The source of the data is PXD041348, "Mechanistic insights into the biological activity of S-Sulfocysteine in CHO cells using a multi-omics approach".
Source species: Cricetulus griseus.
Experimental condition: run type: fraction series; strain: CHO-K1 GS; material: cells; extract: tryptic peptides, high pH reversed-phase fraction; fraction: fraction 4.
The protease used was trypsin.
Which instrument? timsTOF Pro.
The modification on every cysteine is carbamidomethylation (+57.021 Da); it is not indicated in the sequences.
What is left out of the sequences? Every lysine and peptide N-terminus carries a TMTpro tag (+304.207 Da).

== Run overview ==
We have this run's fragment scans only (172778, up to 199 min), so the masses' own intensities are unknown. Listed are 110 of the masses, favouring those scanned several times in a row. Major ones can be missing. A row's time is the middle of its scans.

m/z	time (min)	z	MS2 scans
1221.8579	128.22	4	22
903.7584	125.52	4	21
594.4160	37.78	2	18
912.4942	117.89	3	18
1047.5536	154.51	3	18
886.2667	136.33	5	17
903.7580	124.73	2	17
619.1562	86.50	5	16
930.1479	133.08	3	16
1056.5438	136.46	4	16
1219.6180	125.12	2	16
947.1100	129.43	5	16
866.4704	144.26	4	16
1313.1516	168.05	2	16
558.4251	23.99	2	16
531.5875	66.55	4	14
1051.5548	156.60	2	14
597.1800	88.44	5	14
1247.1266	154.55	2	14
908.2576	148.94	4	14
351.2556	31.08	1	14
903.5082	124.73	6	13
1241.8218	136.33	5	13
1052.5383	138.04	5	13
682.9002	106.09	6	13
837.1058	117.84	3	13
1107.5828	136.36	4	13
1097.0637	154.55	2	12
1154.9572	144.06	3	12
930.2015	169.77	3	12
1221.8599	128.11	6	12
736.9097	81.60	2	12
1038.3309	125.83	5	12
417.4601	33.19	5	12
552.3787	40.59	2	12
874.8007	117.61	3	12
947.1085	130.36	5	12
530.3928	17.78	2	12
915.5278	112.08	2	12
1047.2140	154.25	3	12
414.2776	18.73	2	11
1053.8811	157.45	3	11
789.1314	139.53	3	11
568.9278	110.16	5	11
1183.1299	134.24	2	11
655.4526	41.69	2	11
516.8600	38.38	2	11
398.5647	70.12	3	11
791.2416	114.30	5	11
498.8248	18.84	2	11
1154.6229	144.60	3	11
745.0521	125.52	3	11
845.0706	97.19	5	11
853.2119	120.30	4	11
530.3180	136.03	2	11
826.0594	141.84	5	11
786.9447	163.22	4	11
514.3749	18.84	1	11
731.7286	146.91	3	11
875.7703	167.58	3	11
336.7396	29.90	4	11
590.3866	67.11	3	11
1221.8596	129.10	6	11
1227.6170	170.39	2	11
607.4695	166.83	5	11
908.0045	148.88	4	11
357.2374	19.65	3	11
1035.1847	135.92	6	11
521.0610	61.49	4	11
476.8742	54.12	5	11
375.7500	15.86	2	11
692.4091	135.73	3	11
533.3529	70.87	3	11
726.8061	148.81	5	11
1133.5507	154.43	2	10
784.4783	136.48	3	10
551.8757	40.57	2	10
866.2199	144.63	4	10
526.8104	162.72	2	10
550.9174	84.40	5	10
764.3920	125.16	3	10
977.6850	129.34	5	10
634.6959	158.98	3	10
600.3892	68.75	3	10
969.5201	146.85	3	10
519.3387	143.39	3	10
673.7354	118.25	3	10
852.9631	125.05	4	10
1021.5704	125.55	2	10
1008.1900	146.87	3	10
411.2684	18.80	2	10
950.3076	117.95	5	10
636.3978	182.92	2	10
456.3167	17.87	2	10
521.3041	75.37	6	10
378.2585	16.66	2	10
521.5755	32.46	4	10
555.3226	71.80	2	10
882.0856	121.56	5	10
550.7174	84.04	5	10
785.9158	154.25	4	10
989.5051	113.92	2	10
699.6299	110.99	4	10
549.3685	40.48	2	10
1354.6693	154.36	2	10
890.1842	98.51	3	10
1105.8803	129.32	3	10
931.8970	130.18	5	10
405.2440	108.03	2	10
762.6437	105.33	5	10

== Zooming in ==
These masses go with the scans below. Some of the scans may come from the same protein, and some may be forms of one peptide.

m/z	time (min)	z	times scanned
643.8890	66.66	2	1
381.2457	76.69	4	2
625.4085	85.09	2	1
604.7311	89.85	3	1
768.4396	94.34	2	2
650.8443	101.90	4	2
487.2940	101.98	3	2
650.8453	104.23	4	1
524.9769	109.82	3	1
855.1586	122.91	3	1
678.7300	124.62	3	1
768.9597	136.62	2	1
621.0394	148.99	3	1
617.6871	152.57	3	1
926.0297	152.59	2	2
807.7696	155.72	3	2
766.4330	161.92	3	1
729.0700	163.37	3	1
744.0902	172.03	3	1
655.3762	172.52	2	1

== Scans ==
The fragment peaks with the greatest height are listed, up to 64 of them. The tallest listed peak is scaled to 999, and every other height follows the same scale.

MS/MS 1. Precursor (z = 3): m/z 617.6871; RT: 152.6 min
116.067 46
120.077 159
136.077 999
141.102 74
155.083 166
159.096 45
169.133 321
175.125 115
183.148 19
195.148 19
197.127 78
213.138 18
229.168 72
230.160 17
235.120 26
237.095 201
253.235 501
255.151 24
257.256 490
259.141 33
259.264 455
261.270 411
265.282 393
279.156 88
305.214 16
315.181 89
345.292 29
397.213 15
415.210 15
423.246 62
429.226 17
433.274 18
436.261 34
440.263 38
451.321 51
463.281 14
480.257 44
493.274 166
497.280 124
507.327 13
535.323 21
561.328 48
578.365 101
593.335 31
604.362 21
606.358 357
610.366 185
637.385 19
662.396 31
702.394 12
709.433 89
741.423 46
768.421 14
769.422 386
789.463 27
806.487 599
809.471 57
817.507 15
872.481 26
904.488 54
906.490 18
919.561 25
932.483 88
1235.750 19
Peptide matches:
* MGIYYIPVLGPAPR (confidence 99%)
Protein: Nucleolar protein 10 (Nol10, G3HB02)
Assignments:
m/z 136.077: immonium Y
m/z 169.133: PV-CO internal
m/z 197.127: PV internal
m/z 305.214: tag ion
m/z 440.263: y4
m/z 480.257: y5-NH3
m/z 493.274: b2
m/z 497.280: y5
m/z 535.323: PVLGPA internal
m/z 578.365: a3
m/z 593.335: y6-NH3
m/z 606.358: b3
m/z 610.366: y6
m/z 709.433: y7
m/z 741.423: a4
m/z 769.422: b4
m/z 789.463: y8-NH3
m/z 806.487: y8
m/z 904.488: a5
m/z 919.561: y9
m/z 932.483: b5

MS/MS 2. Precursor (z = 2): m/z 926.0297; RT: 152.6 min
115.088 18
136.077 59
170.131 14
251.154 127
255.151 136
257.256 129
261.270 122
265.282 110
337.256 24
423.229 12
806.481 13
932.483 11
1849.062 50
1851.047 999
Peptide matches:
* MGIYYIPVLGPAPR (confidence 60%)
* none of these (confidence 40%)
Protein: Nucleolar protein 10 (Nol10, G3HB02), if the peptide is right
Assignments:
m/z 136.077: immonium Y
m/z 423.229: y4-NH3
m/z 806.481: y8
m/z 932.483: b5
m/z 1851.047: p

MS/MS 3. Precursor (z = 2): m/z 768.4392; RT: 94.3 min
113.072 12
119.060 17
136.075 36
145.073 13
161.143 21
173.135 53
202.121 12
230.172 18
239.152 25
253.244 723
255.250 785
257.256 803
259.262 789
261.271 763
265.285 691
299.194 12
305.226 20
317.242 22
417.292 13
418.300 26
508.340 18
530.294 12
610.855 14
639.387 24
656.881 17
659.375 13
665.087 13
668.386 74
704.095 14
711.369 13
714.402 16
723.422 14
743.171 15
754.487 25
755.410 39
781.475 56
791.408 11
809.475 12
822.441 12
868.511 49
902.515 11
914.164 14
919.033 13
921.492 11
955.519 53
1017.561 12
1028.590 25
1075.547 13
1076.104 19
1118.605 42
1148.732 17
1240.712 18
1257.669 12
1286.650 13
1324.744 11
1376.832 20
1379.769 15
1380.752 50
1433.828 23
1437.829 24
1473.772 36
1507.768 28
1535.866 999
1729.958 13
Peptide matches:
* IYSLSCGK (confidence 90%)
Protein: Nucleolar protein 10 (Nol10, G3HB02)
Assignments:
m/z 136.075: immonium Y
m/z 418.300: b1
m/z 508.340: y2
m/z 668.386: b3
m/z 755.410: y4
m/z 781.475: b4
m/z 868.511: b5
m/z 955.519: y6
m/z 1118.605: y7
m/z 1535.866: p

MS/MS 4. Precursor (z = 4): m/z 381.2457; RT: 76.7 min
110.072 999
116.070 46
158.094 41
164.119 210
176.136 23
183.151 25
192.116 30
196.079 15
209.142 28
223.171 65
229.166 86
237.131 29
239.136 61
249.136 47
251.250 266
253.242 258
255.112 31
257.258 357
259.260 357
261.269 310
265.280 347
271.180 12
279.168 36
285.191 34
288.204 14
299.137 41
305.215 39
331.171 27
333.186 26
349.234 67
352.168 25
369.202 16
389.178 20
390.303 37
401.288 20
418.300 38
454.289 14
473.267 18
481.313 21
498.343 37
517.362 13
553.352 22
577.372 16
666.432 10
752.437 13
Peptide matches:
* LVHVDRPILR (confidence 99%)
Protein: Aspartyl aminopeptidase (Dnpep, A0A9J7F7L7)
Assignments:
m/z 110.072: immonium H
m/z 158.094: y1-NH3
m/z 271.180: y2-NH3
m/z 288.204: y2
m/z 305.215: tag ion
m/z 390.303: a1
m/z 401.288: y3
m/z 418.300: b1
m/z 481.313: y4-NH3
m/z 498.343: y4
m/z 752.437: y6-NH3

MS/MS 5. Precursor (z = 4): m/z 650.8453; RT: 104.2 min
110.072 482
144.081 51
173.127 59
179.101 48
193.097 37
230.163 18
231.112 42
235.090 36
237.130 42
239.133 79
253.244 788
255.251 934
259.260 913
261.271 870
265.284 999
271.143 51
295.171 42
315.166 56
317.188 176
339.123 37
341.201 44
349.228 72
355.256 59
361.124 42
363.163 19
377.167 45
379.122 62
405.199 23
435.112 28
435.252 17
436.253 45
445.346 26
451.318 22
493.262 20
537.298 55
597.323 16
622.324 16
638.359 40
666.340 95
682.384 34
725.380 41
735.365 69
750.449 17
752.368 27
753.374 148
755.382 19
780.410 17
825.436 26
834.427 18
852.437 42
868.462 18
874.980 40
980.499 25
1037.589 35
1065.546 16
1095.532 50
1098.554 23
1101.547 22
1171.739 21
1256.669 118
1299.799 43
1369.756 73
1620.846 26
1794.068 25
Peptide matches:
* TMTDQAFVTLTTNDAYAK at M+1 (confidence 55%)
* none of these (confidence 45%)
Protein: Glycogenin-1 (Gyg1, G3I0U4), if the peptide is right
Assignments:
m/z 436.253: y5²⁺
m/z 451.318: y1
m/z 493.262: y6²⁺
m/z 537.298: b2
m/z 638.359: b3
m/z 725.380: a4
m/z 735.365: b4-H2O
m/z 753.374: b4

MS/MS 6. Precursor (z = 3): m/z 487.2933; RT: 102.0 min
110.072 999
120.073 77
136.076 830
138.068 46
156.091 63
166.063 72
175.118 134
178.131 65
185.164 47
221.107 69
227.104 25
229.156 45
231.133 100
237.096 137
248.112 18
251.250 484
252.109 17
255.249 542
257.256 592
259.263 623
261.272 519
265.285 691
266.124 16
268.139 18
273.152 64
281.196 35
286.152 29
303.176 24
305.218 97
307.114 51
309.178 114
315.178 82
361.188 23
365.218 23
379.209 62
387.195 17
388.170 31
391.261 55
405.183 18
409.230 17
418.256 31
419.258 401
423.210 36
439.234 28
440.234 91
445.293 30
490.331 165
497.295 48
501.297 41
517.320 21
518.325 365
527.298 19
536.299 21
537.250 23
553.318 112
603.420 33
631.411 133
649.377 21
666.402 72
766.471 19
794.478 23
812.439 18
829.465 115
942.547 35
Peptide matches:
* NVLYLLHQR (confidence 99%)
Protein: Peroxisomal membrane protein PMP34 (Slc25a17, G3IGY2)
Assignments:
m/z 110.072: immonium H
m/z 136.076: immonium Y
m/z 175.118: y1
m/z 266.124: HQ internal
m/z 286.152: y2-NH3
m/z 303.176: y2
m/z 379.209: LHQ internal
m/z 391.261: a1
m/z 419.258: b1
m/z 423.210: y3-NH3
m/z 440.234: y3
m/z 490.331: a2
m/z 501.297: b2-NH3
m/z 518.325: b2
m/z 527.298: YLLH internal
m/z 553.318: y4
m/z 631.411: b3
m/z 649.377: y5-NH3
m/z 666.402: y5
m/z 766.471: a4
m/z 794.478: b4
m/z 812.439: y6-NH3
m/z 829.465: y6
m/z 942.547: y7

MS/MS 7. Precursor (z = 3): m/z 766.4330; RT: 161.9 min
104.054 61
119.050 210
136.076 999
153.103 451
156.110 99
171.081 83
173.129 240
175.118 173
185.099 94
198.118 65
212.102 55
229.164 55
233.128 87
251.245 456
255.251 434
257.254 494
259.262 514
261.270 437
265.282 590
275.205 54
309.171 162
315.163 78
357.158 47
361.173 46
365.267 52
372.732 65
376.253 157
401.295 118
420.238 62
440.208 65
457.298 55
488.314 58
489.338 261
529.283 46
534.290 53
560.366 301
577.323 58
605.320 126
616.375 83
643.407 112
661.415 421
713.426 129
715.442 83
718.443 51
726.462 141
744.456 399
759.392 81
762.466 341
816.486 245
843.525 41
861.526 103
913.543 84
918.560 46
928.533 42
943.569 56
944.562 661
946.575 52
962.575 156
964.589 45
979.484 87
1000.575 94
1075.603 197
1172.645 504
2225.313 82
Peptide matches:
* AIATTVTYPMQTVQSILR (confidence 99%)
Protein: Peroxisomal membrane protein PMP34 (Slc25a17, G3IGY2)
Assignments:
m/z 104.054: immonium M
m/z 136.076: immonium Y
m/z 175.118: y1
m/z 315.163: VQS internal
m/z 357.158: PMQ internal
m/z 376.253: b1
m/z 401.295: y3
m/z 488.314: y4
m/z 489.338: b2
m/z 560.366: b3
m/z 616.375: y5
m/z 643.407: b4-H2O
m/z 661.415: b4
m/z 715.442: y6
m/z 744.456: b5-H2O
m/z 762.466: b5
m/z 816.486: y7
m/z 843.525: b6-H2O
m/z 861.526: b6
m/z 944.562: y8
m/z 962.575: b7
m/z 1075.603: y9
m/z 1172.645: y10

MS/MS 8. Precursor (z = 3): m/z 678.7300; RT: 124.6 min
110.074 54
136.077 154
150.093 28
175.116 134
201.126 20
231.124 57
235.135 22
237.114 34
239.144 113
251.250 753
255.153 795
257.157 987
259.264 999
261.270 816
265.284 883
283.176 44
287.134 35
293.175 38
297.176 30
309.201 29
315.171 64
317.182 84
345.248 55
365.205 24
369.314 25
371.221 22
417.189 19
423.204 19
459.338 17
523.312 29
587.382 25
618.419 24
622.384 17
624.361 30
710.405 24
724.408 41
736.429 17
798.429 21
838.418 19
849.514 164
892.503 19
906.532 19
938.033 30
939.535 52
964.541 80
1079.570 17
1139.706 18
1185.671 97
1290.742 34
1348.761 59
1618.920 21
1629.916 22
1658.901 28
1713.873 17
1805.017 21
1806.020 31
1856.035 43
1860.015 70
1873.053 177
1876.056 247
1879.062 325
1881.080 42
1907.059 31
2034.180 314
Peptide matches:
* AFKDDYVISLVR (confidence 99%)
Protein: Large ribosomal subunit protein mL39 (Mrpl39, A0A9J7K8K4)
Assignments:
m/z 136.077: immonium Y
m/z 175.116: y1
m/z 257.157: y2-NH3
m/z 523.312: b2
m/z 587.382: y5
m/z 724.408: b7²⁺
m/z 849.514: y7
m/z 964.541: y8
m/z 1079.570: y9
m/z 1185.671: b5
m/z 1348.761: b6
m/z 1629.916: b9-H2O
m/z 2034.180: p

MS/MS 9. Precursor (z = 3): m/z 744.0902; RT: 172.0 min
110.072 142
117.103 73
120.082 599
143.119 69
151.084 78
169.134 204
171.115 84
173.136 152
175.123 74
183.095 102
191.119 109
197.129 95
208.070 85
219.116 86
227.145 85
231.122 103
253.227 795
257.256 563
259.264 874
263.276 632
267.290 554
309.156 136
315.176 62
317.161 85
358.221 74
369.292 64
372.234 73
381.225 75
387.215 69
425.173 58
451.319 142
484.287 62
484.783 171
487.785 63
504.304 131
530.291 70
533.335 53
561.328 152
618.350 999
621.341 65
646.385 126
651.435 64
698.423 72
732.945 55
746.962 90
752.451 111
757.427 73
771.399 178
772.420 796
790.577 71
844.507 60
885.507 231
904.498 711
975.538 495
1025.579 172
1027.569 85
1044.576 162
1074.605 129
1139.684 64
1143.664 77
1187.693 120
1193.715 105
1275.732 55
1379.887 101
Peptide matches:
* AGAGGPGLASLVAFVQNQLR (confidence 99%)
Protein: Methylthioribose-1-phosphate isomerase (Mri1, G3HCZ4)
Assignments:
m/z 120.082: immonium F
m/z 504.304: b3
m/z 533.335: a4
m/z 561.328: b4
m/z 618.350: b5
m/z 757.427: y6
m/z 772.420: b7
m/z 885.507: b8
m/z 904.498: y7
m/z 975.538: y8
m/z 1025.579: b10-H2O
m/z 1074.605: y9
m/z 1187.693: y10

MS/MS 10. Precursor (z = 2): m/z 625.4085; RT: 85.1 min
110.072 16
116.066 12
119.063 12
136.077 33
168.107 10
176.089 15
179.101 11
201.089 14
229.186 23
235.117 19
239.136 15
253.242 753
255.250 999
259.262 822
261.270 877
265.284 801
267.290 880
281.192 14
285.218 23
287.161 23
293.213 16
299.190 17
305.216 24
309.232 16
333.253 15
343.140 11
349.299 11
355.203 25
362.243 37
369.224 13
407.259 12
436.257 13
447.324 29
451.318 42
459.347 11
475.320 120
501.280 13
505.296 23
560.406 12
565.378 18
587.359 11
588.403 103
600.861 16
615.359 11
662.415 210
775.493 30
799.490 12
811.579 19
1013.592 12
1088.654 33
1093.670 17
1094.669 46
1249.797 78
Peptide matches:
* GLLPGGK (confidence 45%)
* none of these (confidence 55%)
Protein: Striatin-interacting protein 1 (Strip1, A0A9J7J9C3), if the peptide is right
Assignments:
m/z 305.216: tag ion
m/z 447.324: a2
m/z 451.318: y1
m/z 475.320: b2
m/z 560.406: a3
m/z 588.403: b3
m/z 662.415: y4
m/z 775.493: y5
m/z 799.490: b6

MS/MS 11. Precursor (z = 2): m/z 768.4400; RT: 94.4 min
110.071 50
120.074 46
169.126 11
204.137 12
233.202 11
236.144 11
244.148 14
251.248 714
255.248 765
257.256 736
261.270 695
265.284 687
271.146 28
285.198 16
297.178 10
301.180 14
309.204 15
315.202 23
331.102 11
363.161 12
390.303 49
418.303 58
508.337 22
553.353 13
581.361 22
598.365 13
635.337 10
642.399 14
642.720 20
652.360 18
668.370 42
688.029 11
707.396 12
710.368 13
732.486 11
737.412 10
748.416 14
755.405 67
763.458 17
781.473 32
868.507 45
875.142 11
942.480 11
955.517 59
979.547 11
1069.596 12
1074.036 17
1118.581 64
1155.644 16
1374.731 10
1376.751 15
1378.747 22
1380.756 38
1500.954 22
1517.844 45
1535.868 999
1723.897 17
The same precursor as scan 3 and at about the same time. Shared peaks include scan 3's b1, b4, b5, y2, y4, y6 and y7.
Peptide matches:
* IYSLSCGK (confidence 90%)
Protein: Nucleolar protein 10 (Nol10, G3HB02)
Assignments:
m/z 390.303: a1
m/z 418.303: b1
m/z 508.337: y2
m/z 581.361: b2
m/z 668.370: y3
m/z 755.405: y4
m/z 763.458: b4-H2O
m/z 781.473: b4
m/z 868.507: b5
m/z 955.517: y6
m/z 1118.581: y7
m/z 1535.868: p

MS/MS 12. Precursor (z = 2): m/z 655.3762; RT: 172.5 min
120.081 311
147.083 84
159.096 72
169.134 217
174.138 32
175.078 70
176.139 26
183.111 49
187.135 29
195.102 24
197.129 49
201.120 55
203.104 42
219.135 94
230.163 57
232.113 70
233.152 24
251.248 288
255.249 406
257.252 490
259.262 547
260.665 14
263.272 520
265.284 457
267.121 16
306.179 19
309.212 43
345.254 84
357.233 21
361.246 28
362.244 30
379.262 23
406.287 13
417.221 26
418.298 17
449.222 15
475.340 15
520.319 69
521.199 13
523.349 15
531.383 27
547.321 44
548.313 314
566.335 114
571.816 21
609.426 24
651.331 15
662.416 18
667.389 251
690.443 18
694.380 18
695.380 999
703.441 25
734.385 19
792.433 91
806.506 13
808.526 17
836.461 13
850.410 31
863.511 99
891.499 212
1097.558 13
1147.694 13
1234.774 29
Peptide matches:
* GWFPVISSL (confidence 95%)
Protein: Peroxisomal membrane protein PMP34 (Slc25a17, G3IGY2)
Assignments:
m/z 120.081: immonium F
m/z 201.120: y2-H2O
m/z 219.135: y2
m/z 520.319: a2
m/z 548.313: b2
m/z 667.389: a3
m/z 695.380: b3
m/z 792.433: b4
m/z 863.511: a5
m/z 891.499: b5

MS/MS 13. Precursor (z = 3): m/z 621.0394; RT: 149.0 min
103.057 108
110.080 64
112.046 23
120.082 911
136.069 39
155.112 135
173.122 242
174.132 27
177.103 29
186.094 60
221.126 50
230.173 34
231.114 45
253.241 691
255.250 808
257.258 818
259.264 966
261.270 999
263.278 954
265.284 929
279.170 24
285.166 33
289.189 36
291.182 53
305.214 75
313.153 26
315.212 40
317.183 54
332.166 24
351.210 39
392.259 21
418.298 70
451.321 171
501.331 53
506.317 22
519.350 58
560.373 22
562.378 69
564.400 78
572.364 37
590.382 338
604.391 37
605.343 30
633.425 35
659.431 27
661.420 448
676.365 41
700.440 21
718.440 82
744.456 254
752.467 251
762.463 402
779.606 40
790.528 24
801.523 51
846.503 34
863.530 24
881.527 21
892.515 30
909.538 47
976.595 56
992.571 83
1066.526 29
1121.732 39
Peptide matches:
* LTAATFTVMGLK (confidence 99%)
Protein: Peroxisomal membrane protein PMP34 (Slc25a17, G3IGY2)
Assignments:
m/z 120.082: immonium F
m/z 305.214: tag ion
m/z 332.166: TVM internal
m/z 418.298: b1
m/z 451.321: y1
m/z 501.331: b2-H2O
m/z 519.350: b2
m/z 564.400: y2
m/z 572.364: b3-H2O
m/z 590.382: b3
m/z 604.391: y3-NH3
m/z 633.425: a4
m/z 661.420: b4
m/z 744.456: b5-H2O
m/z 752.467: y4
m/z 762.463: b5
m/z 909.538: b6
m/z 992.571: b7-H2O

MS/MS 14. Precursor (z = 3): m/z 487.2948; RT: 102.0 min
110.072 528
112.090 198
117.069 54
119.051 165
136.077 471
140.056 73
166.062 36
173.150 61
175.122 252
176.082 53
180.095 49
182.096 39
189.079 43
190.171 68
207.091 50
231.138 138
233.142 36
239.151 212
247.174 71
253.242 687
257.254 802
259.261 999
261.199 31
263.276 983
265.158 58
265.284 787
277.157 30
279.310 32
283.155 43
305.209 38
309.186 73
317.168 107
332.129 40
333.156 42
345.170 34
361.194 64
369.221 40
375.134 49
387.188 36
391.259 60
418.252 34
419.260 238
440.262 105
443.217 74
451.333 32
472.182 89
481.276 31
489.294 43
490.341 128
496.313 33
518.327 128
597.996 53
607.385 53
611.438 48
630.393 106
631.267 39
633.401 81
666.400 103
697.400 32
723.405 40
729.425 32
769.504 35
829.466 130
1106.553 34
The same precursor as scan 6 and at about the same time. Recurring here: that scan's b1, b2, y1, y5 and y6.
Peptide matches:
* NVLYLLHQR (confidence 95%)
Protein: Peroxisomal membrane protein PMP34 (Slc25a17, G3IGY2)
Assignments:
m/z 110.072: immonium H
m/z 136.077: immonium Y
m/z 175.122: y1
m/z 391.259: a1
m/z 419.260: b1
m/z 518.327: b2
m/z 666.400: y5
m/z 829.466: y6

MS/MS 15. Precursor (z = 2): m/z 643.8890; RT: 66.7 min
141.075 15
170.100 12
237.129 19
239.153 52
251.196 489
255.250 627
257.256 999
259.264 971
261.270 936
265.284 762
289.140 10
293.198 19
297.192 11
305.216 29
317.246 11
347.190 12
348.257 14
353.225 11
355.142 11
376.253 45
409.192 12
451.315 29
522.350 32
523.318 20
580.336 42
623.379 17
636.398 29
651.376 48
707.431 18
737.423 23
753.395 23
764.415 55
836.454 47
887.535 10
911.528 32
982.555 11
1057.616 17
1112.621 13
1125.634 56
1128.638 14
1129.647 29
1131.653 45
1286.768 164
Peptide matches:
* AFGANAK (confidence 90%)
Protein: Glycogenin-1 (Gyg1, G3I0U4)
Assignments:
m/z 348.257: a1
m/z 376.253: b1
m/z 451.315: y1
m/z 522.350: y2
m/z 523.318: b2
m/z 580.336: b3
m/z 623.379: a4
m/z 636.398: y3
m/z 651.376: b4
m/z 707.431: y4
m/z 836.454: b6
m/z 911.528: y6
m/z 1286.768: p

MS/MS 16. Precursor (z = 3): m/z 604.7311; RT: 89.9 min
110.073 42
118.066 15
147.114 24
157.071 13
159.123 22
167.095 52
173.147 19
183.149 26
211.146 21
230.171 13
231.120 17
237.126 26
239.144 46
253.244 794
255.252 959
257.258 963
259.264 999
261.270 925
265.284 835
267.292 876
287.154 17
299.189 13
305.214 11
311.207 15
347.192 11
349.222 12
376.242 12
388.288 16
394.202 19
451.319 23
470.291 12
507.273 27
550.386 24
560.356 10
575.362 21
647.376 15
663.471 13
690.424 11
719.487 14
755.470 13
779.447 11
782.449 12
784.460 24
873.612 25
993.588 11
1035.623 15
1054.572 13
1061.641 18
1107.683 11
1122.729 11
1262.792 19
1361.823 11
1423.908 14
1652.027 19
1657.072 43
Peptide matches:
* SDKPLLVK (confidence 90%)
Protein: Nucleolar protein 10 (Nol10, G3HB02)
Assignments:
m/z 305.214: tag ion
m/z 451.319: y1
m/z 470.291: b3²⁺
m/z 507.273: b2
m/z 550.386: y2
m/z 575.362: b5²⁺
m/z 663.471: y3
m/z 873.612: y5
m/z 1262.792: b6

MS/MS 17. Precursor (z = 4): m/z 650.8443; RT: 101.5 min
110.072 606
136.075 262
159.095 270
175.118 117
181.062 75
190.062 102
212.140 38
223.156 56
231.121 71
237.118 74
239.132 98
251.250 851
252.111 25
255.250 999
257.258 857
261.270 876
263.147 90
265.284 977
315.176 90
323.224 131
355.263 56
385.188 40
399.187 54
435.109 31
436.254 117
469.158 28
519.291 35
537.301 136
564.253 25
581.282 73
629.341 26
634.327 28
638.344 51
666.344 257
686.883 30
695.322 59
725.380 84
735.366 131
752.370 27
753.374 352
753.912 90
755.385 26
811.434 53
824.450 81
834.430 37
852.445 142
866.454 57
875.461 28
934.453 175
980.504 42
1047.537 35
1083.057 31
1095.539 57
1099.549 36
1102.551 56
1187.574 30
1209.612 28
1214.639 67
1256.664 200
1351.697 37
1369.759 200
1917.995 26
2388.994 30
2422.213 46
Peptide matches:
* TMTDQAFVTLTTNDAYAK at M+1 (confidence 60%)
* none of these (confidence 40%)
Protein: Glycogenin-1 (Gyg1, G3I0U4), if the peptide is right
Assignments:
m/z 136.075: immonium Y
m/z 436.254: y5²⁺
m/z 519.291: b2-H2O
m/z 537.301: b2
m/z 638.344: b3
m/z 725.380: a4
m/z 735.366: b4-H2O
m/z 753.374: b4
m/z 824.450: y12²⁺
m/z 934.453: b6-H2O
m/z 1099.549: b7

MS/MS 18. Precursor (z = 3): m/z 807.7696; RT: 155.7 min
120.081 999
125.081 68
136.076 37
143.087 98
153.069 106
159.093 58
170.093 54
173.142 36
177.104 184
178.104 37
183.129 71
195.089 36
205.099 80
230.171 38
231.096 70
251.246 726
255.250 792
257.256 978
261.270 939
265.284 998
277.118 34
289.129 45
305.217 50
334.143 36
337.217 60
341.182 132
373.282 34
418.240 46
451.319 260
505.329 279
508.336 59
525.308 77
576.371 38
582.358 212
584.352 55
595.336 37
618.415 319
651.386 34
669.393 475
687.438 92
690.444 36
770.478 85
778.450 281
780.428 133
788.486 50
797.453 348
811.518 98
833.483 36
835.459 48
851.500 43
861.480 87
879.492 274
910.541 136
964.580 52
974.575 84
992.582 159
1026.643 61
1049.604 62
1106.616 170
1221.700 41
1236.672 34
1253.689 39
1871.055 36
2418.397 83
Peptide matches:
* TVLCTLGGFEELQSMK (confidence 99%)
Protein: Striatin-interacting protein 1 (Strip1, A0A9J7J9C3)
Assignments:
m/z 120.081: immonium F
m/z 305.217: tag ion
m/z 451.319: y1
m/z 505.329: b2
m/z 582.358: y2
m/z 618.415: b3
m/z 651.386: y3-H2O
m/z 669.393: y3
m/z 778.450: b4
m/z 780.428: y4-NH3
m/z 797.453: y4
m/z 851.500: a5
m/z 861.480: b5-H2O
m/z 879.492: b5
m/z 910.541: y5
m/z 964.580: a6
m/z 974.575: b6-H2O
m/z 992.582: b6
m/z 1049.604: b7
m/z 1106.616: b8
m/z 1253.689: b9

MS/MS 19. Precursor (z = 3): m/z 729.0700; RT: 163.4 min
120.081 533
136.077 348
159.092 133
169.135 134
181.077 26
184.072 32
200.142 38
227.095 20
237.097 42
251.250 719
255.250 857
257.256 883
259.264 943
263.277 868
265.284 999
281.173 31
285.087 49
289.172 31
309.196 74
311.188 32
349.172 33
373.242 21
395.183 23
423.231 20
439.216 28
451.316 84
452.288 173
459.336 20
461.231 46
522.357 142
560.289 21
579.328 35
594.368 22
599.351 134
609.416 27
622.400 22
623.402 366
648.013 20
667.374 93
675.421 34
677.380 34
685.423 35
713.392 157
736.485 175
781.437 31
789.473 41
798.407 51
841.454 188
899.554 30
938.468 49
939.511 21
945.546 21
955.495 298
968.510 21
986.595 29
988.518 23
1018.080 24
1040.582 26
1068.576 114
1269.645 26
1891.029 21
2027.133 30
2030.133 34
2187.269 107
Peptide matches:
* FFNQNIMSYITAK (confidence 99%)
Protein: Striatin-interacting protein 1 (Strip1, A0A9J7J9C3)
Assignments:
m/z 120.081: immonium F
m/z 136.077: immonium Y
m/z 451.316: y1
m/z 452.288: b1
m/z 522.357: y2
m/z 599.351: b2
m/z 623.402: y3
m/z 713.392: b3
m/z 736.485: y4
m/z 841.454: b4
m/z 899.554: y5
m/z 938.468: b5-NH3
m/z 955.495: b5
m/z 986.595: y6
m/z 1040.582: a6
m/z 1068.576: b6
m/z 1269.645: b8-NH3

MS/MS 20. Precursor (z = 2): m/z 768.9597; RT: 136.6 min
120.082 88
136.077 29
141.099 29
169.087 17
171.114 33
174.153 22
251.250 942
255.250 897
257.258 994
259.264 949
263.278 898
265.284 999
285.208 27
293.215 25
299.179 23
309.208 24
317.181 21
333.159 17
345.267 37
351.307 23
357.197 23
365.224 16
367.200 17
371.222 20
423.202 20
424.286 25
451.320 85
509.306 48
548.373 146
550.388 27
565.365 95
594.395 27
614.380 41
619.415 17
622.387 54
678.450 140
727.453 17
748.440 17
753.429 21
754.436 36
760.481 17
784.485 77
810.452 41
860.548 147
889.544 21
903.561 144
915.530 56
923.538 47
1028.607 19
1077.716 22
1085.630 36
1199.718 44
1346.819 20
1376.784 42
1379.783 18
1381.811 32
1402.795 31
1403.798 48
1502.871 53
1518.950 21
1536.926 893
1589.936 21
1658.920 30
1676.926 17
Peptide matches:
* FGIMGLYK (confidence 90%)
Protein: Peroxisomal membrane protein PMP34 (Slc25a17, G3IGY2)
Assignments:
m/z 120.082: immonium F
m/z 136.077: immonium Y
m/z 424.286: a1
m/z 451.320: y1
m/z 509.306: b2
m/z 594.395: a3
m/z 614.380: y2
m/z 622.387: b3
m/z 727.453: y3
m/z 753.429: b4
m/z 784.485: y4
m/z 810.452: b5
m/z 915.530: y5
m/z 923.538: b6
m/z 1028.607: y6
m/z 1085.630: y7

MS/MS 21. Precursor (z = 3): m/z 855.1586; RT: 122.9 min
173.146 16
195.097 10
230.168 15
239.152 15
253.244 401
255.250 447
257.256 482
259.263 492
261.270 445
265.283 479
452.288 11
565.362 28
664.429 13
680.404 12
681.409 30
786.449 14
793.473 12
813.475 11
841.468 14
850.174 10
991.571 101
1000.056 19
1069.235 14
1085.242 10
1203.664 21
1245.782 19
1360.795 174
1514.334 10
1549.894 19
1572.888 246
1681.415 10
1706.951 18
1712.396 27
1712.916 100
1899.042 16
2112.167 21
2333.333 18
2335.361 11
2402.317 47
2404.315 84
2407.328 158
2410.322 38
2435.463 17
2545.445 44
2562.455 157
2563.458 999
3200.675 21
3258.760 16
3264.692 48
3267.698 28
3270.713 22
Peptide matches:
* FLTFKDPDPTEVNK (confidence 90%)
Protein: Large ribosomal subunit protein mL39 (Mrpl39, A0A9J7K8K4)
Assignments:
m/z 452.288: b1
m/z 565.362: b2
m/z 664.429: y3
m/z 793.473: y4
m/z 813.475: b4
m/z 991.571: y6
m/z 1000.056: b12²⁺
m/z 1203.664: y8
m/z 1245.782: b5
m/z 1360.795: b6
m/z 1572.888: b8
m/z 2112.167: y13
m/z 2563.458: p

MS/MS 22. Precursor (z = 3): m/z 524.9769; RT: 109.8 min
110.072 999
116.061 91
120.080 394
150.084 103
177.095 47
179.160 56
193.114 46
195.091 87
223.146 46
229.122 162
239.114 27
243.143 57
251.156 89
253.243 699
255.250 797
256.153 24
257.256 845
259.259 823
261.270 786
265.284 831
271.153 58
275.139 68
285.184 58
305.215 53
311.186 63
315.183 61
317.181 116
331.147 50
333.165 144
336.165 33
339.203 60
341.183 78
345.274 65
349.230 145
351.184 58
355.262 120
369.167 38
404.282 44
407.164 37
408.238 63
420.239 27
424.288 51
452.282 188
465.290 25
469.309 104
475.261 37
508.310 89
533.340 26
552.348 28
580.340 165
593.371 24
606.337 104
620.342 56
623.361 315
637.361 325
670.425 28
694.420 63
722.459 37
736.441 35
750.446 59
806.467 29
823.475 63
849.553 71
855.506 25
Peptide matches:
* FQGLSLPTHLR (confidence 99%)
Protein: Large ribosomal subunit protein mL39 (Mrpl39, A0A9J7K8K4)
Assignments:
m/z 110.072: immonium H
m/z 120.080: immonium F
m/z 305.215: tag ion
m/z 336.165: PTH internal
m/z 408.238: y3-NH3
m/z 424.288: a1
m/z 452.282: b1
m/z 552.348: a2
m/z 580.340: b2
m/z 606.337: y5-NH3
m/z 623.361: y5
m/z 637.361: b3
m/z 736.441: y6
m/z 750.446: b4
m/z 823.475: y7

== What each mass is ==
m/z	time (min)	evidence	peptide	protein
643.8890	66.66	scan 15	AFGANAK	Gyg1
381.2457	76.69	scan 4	LVHVDRPILR	Dnpep
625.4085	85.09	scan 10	GLLPGGK (only a guess)	Strip1, if the peptide is right
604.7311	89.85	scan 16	SDKPLLVK	Nol10
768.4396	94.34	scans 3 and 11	IYSLSCGK	Nol10
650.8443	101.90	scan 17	TMTDQAFVTLTTNDAYAK at M+1 (uncertain)	Gyg1, if the peptide is right
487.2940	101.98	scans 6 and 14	NVLYLLHQR	Slc25a17
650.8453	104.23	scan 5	TMTDQAFVTLTTNDAYAK at M+1 (uncertain)	Gyg1, if the peptide is right
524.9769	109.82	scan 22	FQGLSLPTHLR	Mrpl39
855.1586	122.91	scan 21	FLTFKDPDPTEVNK	Mrpl39
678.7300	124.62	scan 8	AFKDDYVISLVR	Mrpl39
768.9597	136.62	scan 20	FGIMGLYK	Slc25a17
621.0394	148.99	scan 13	LTAATFTVMGLK	Slc25a17
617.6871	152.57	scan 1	MGIYYIPVLGPAPR	Nol10
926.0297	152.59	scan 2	MGIYYIPVLGPAPR (uncertain)	Nol10, if the peptide is right
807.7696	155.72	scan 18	TVLCTLGGFEELQSMK	Strip1
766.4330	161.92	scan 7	AIATTVTYPMQTVQSILR	Slc25a17
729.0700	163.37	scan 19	FFNQNIMSYITAK	Strip1
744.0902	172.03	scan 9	AGAGGPGLASLVAFVQNQLR	Mri1
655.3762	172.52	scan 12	GWFPVISSL	Slc25a17

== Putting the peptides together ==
- Scans 1, 3, 11 and 16: 3 peptides of Nucleolar protein 10 (Nol10, G3HB02). These scans cover residues 11-18, 260-267 and 336-349 of its 690 residues. Scan 2 may belong here too.
- Scans 6, 7, 12, 13, 14 and 20: 5 peptides of Peroxisomal membrane protein PMP34 (Slc25a17, G3IGY2). These scans cover residues 67-75, 214-231, 249-257, 261-268 and 291-302 of its 307 residues.
- Scans 8, 21 and 22: 3 peptides of Large ribosomal subunit protein mL39 (Mrpl39, A0A9J7K8K4). These scans cover residues 148-161, 178-189 and 318-328 of its 365 residues.
- Scans 18 and 19: 2 peptides of Striatin-interacting protein 1 (Strip1, A0A9J7J9C3). These scans cover residues 305-320 and 628-640 of its 849 residues. Scan 10 may belong here too.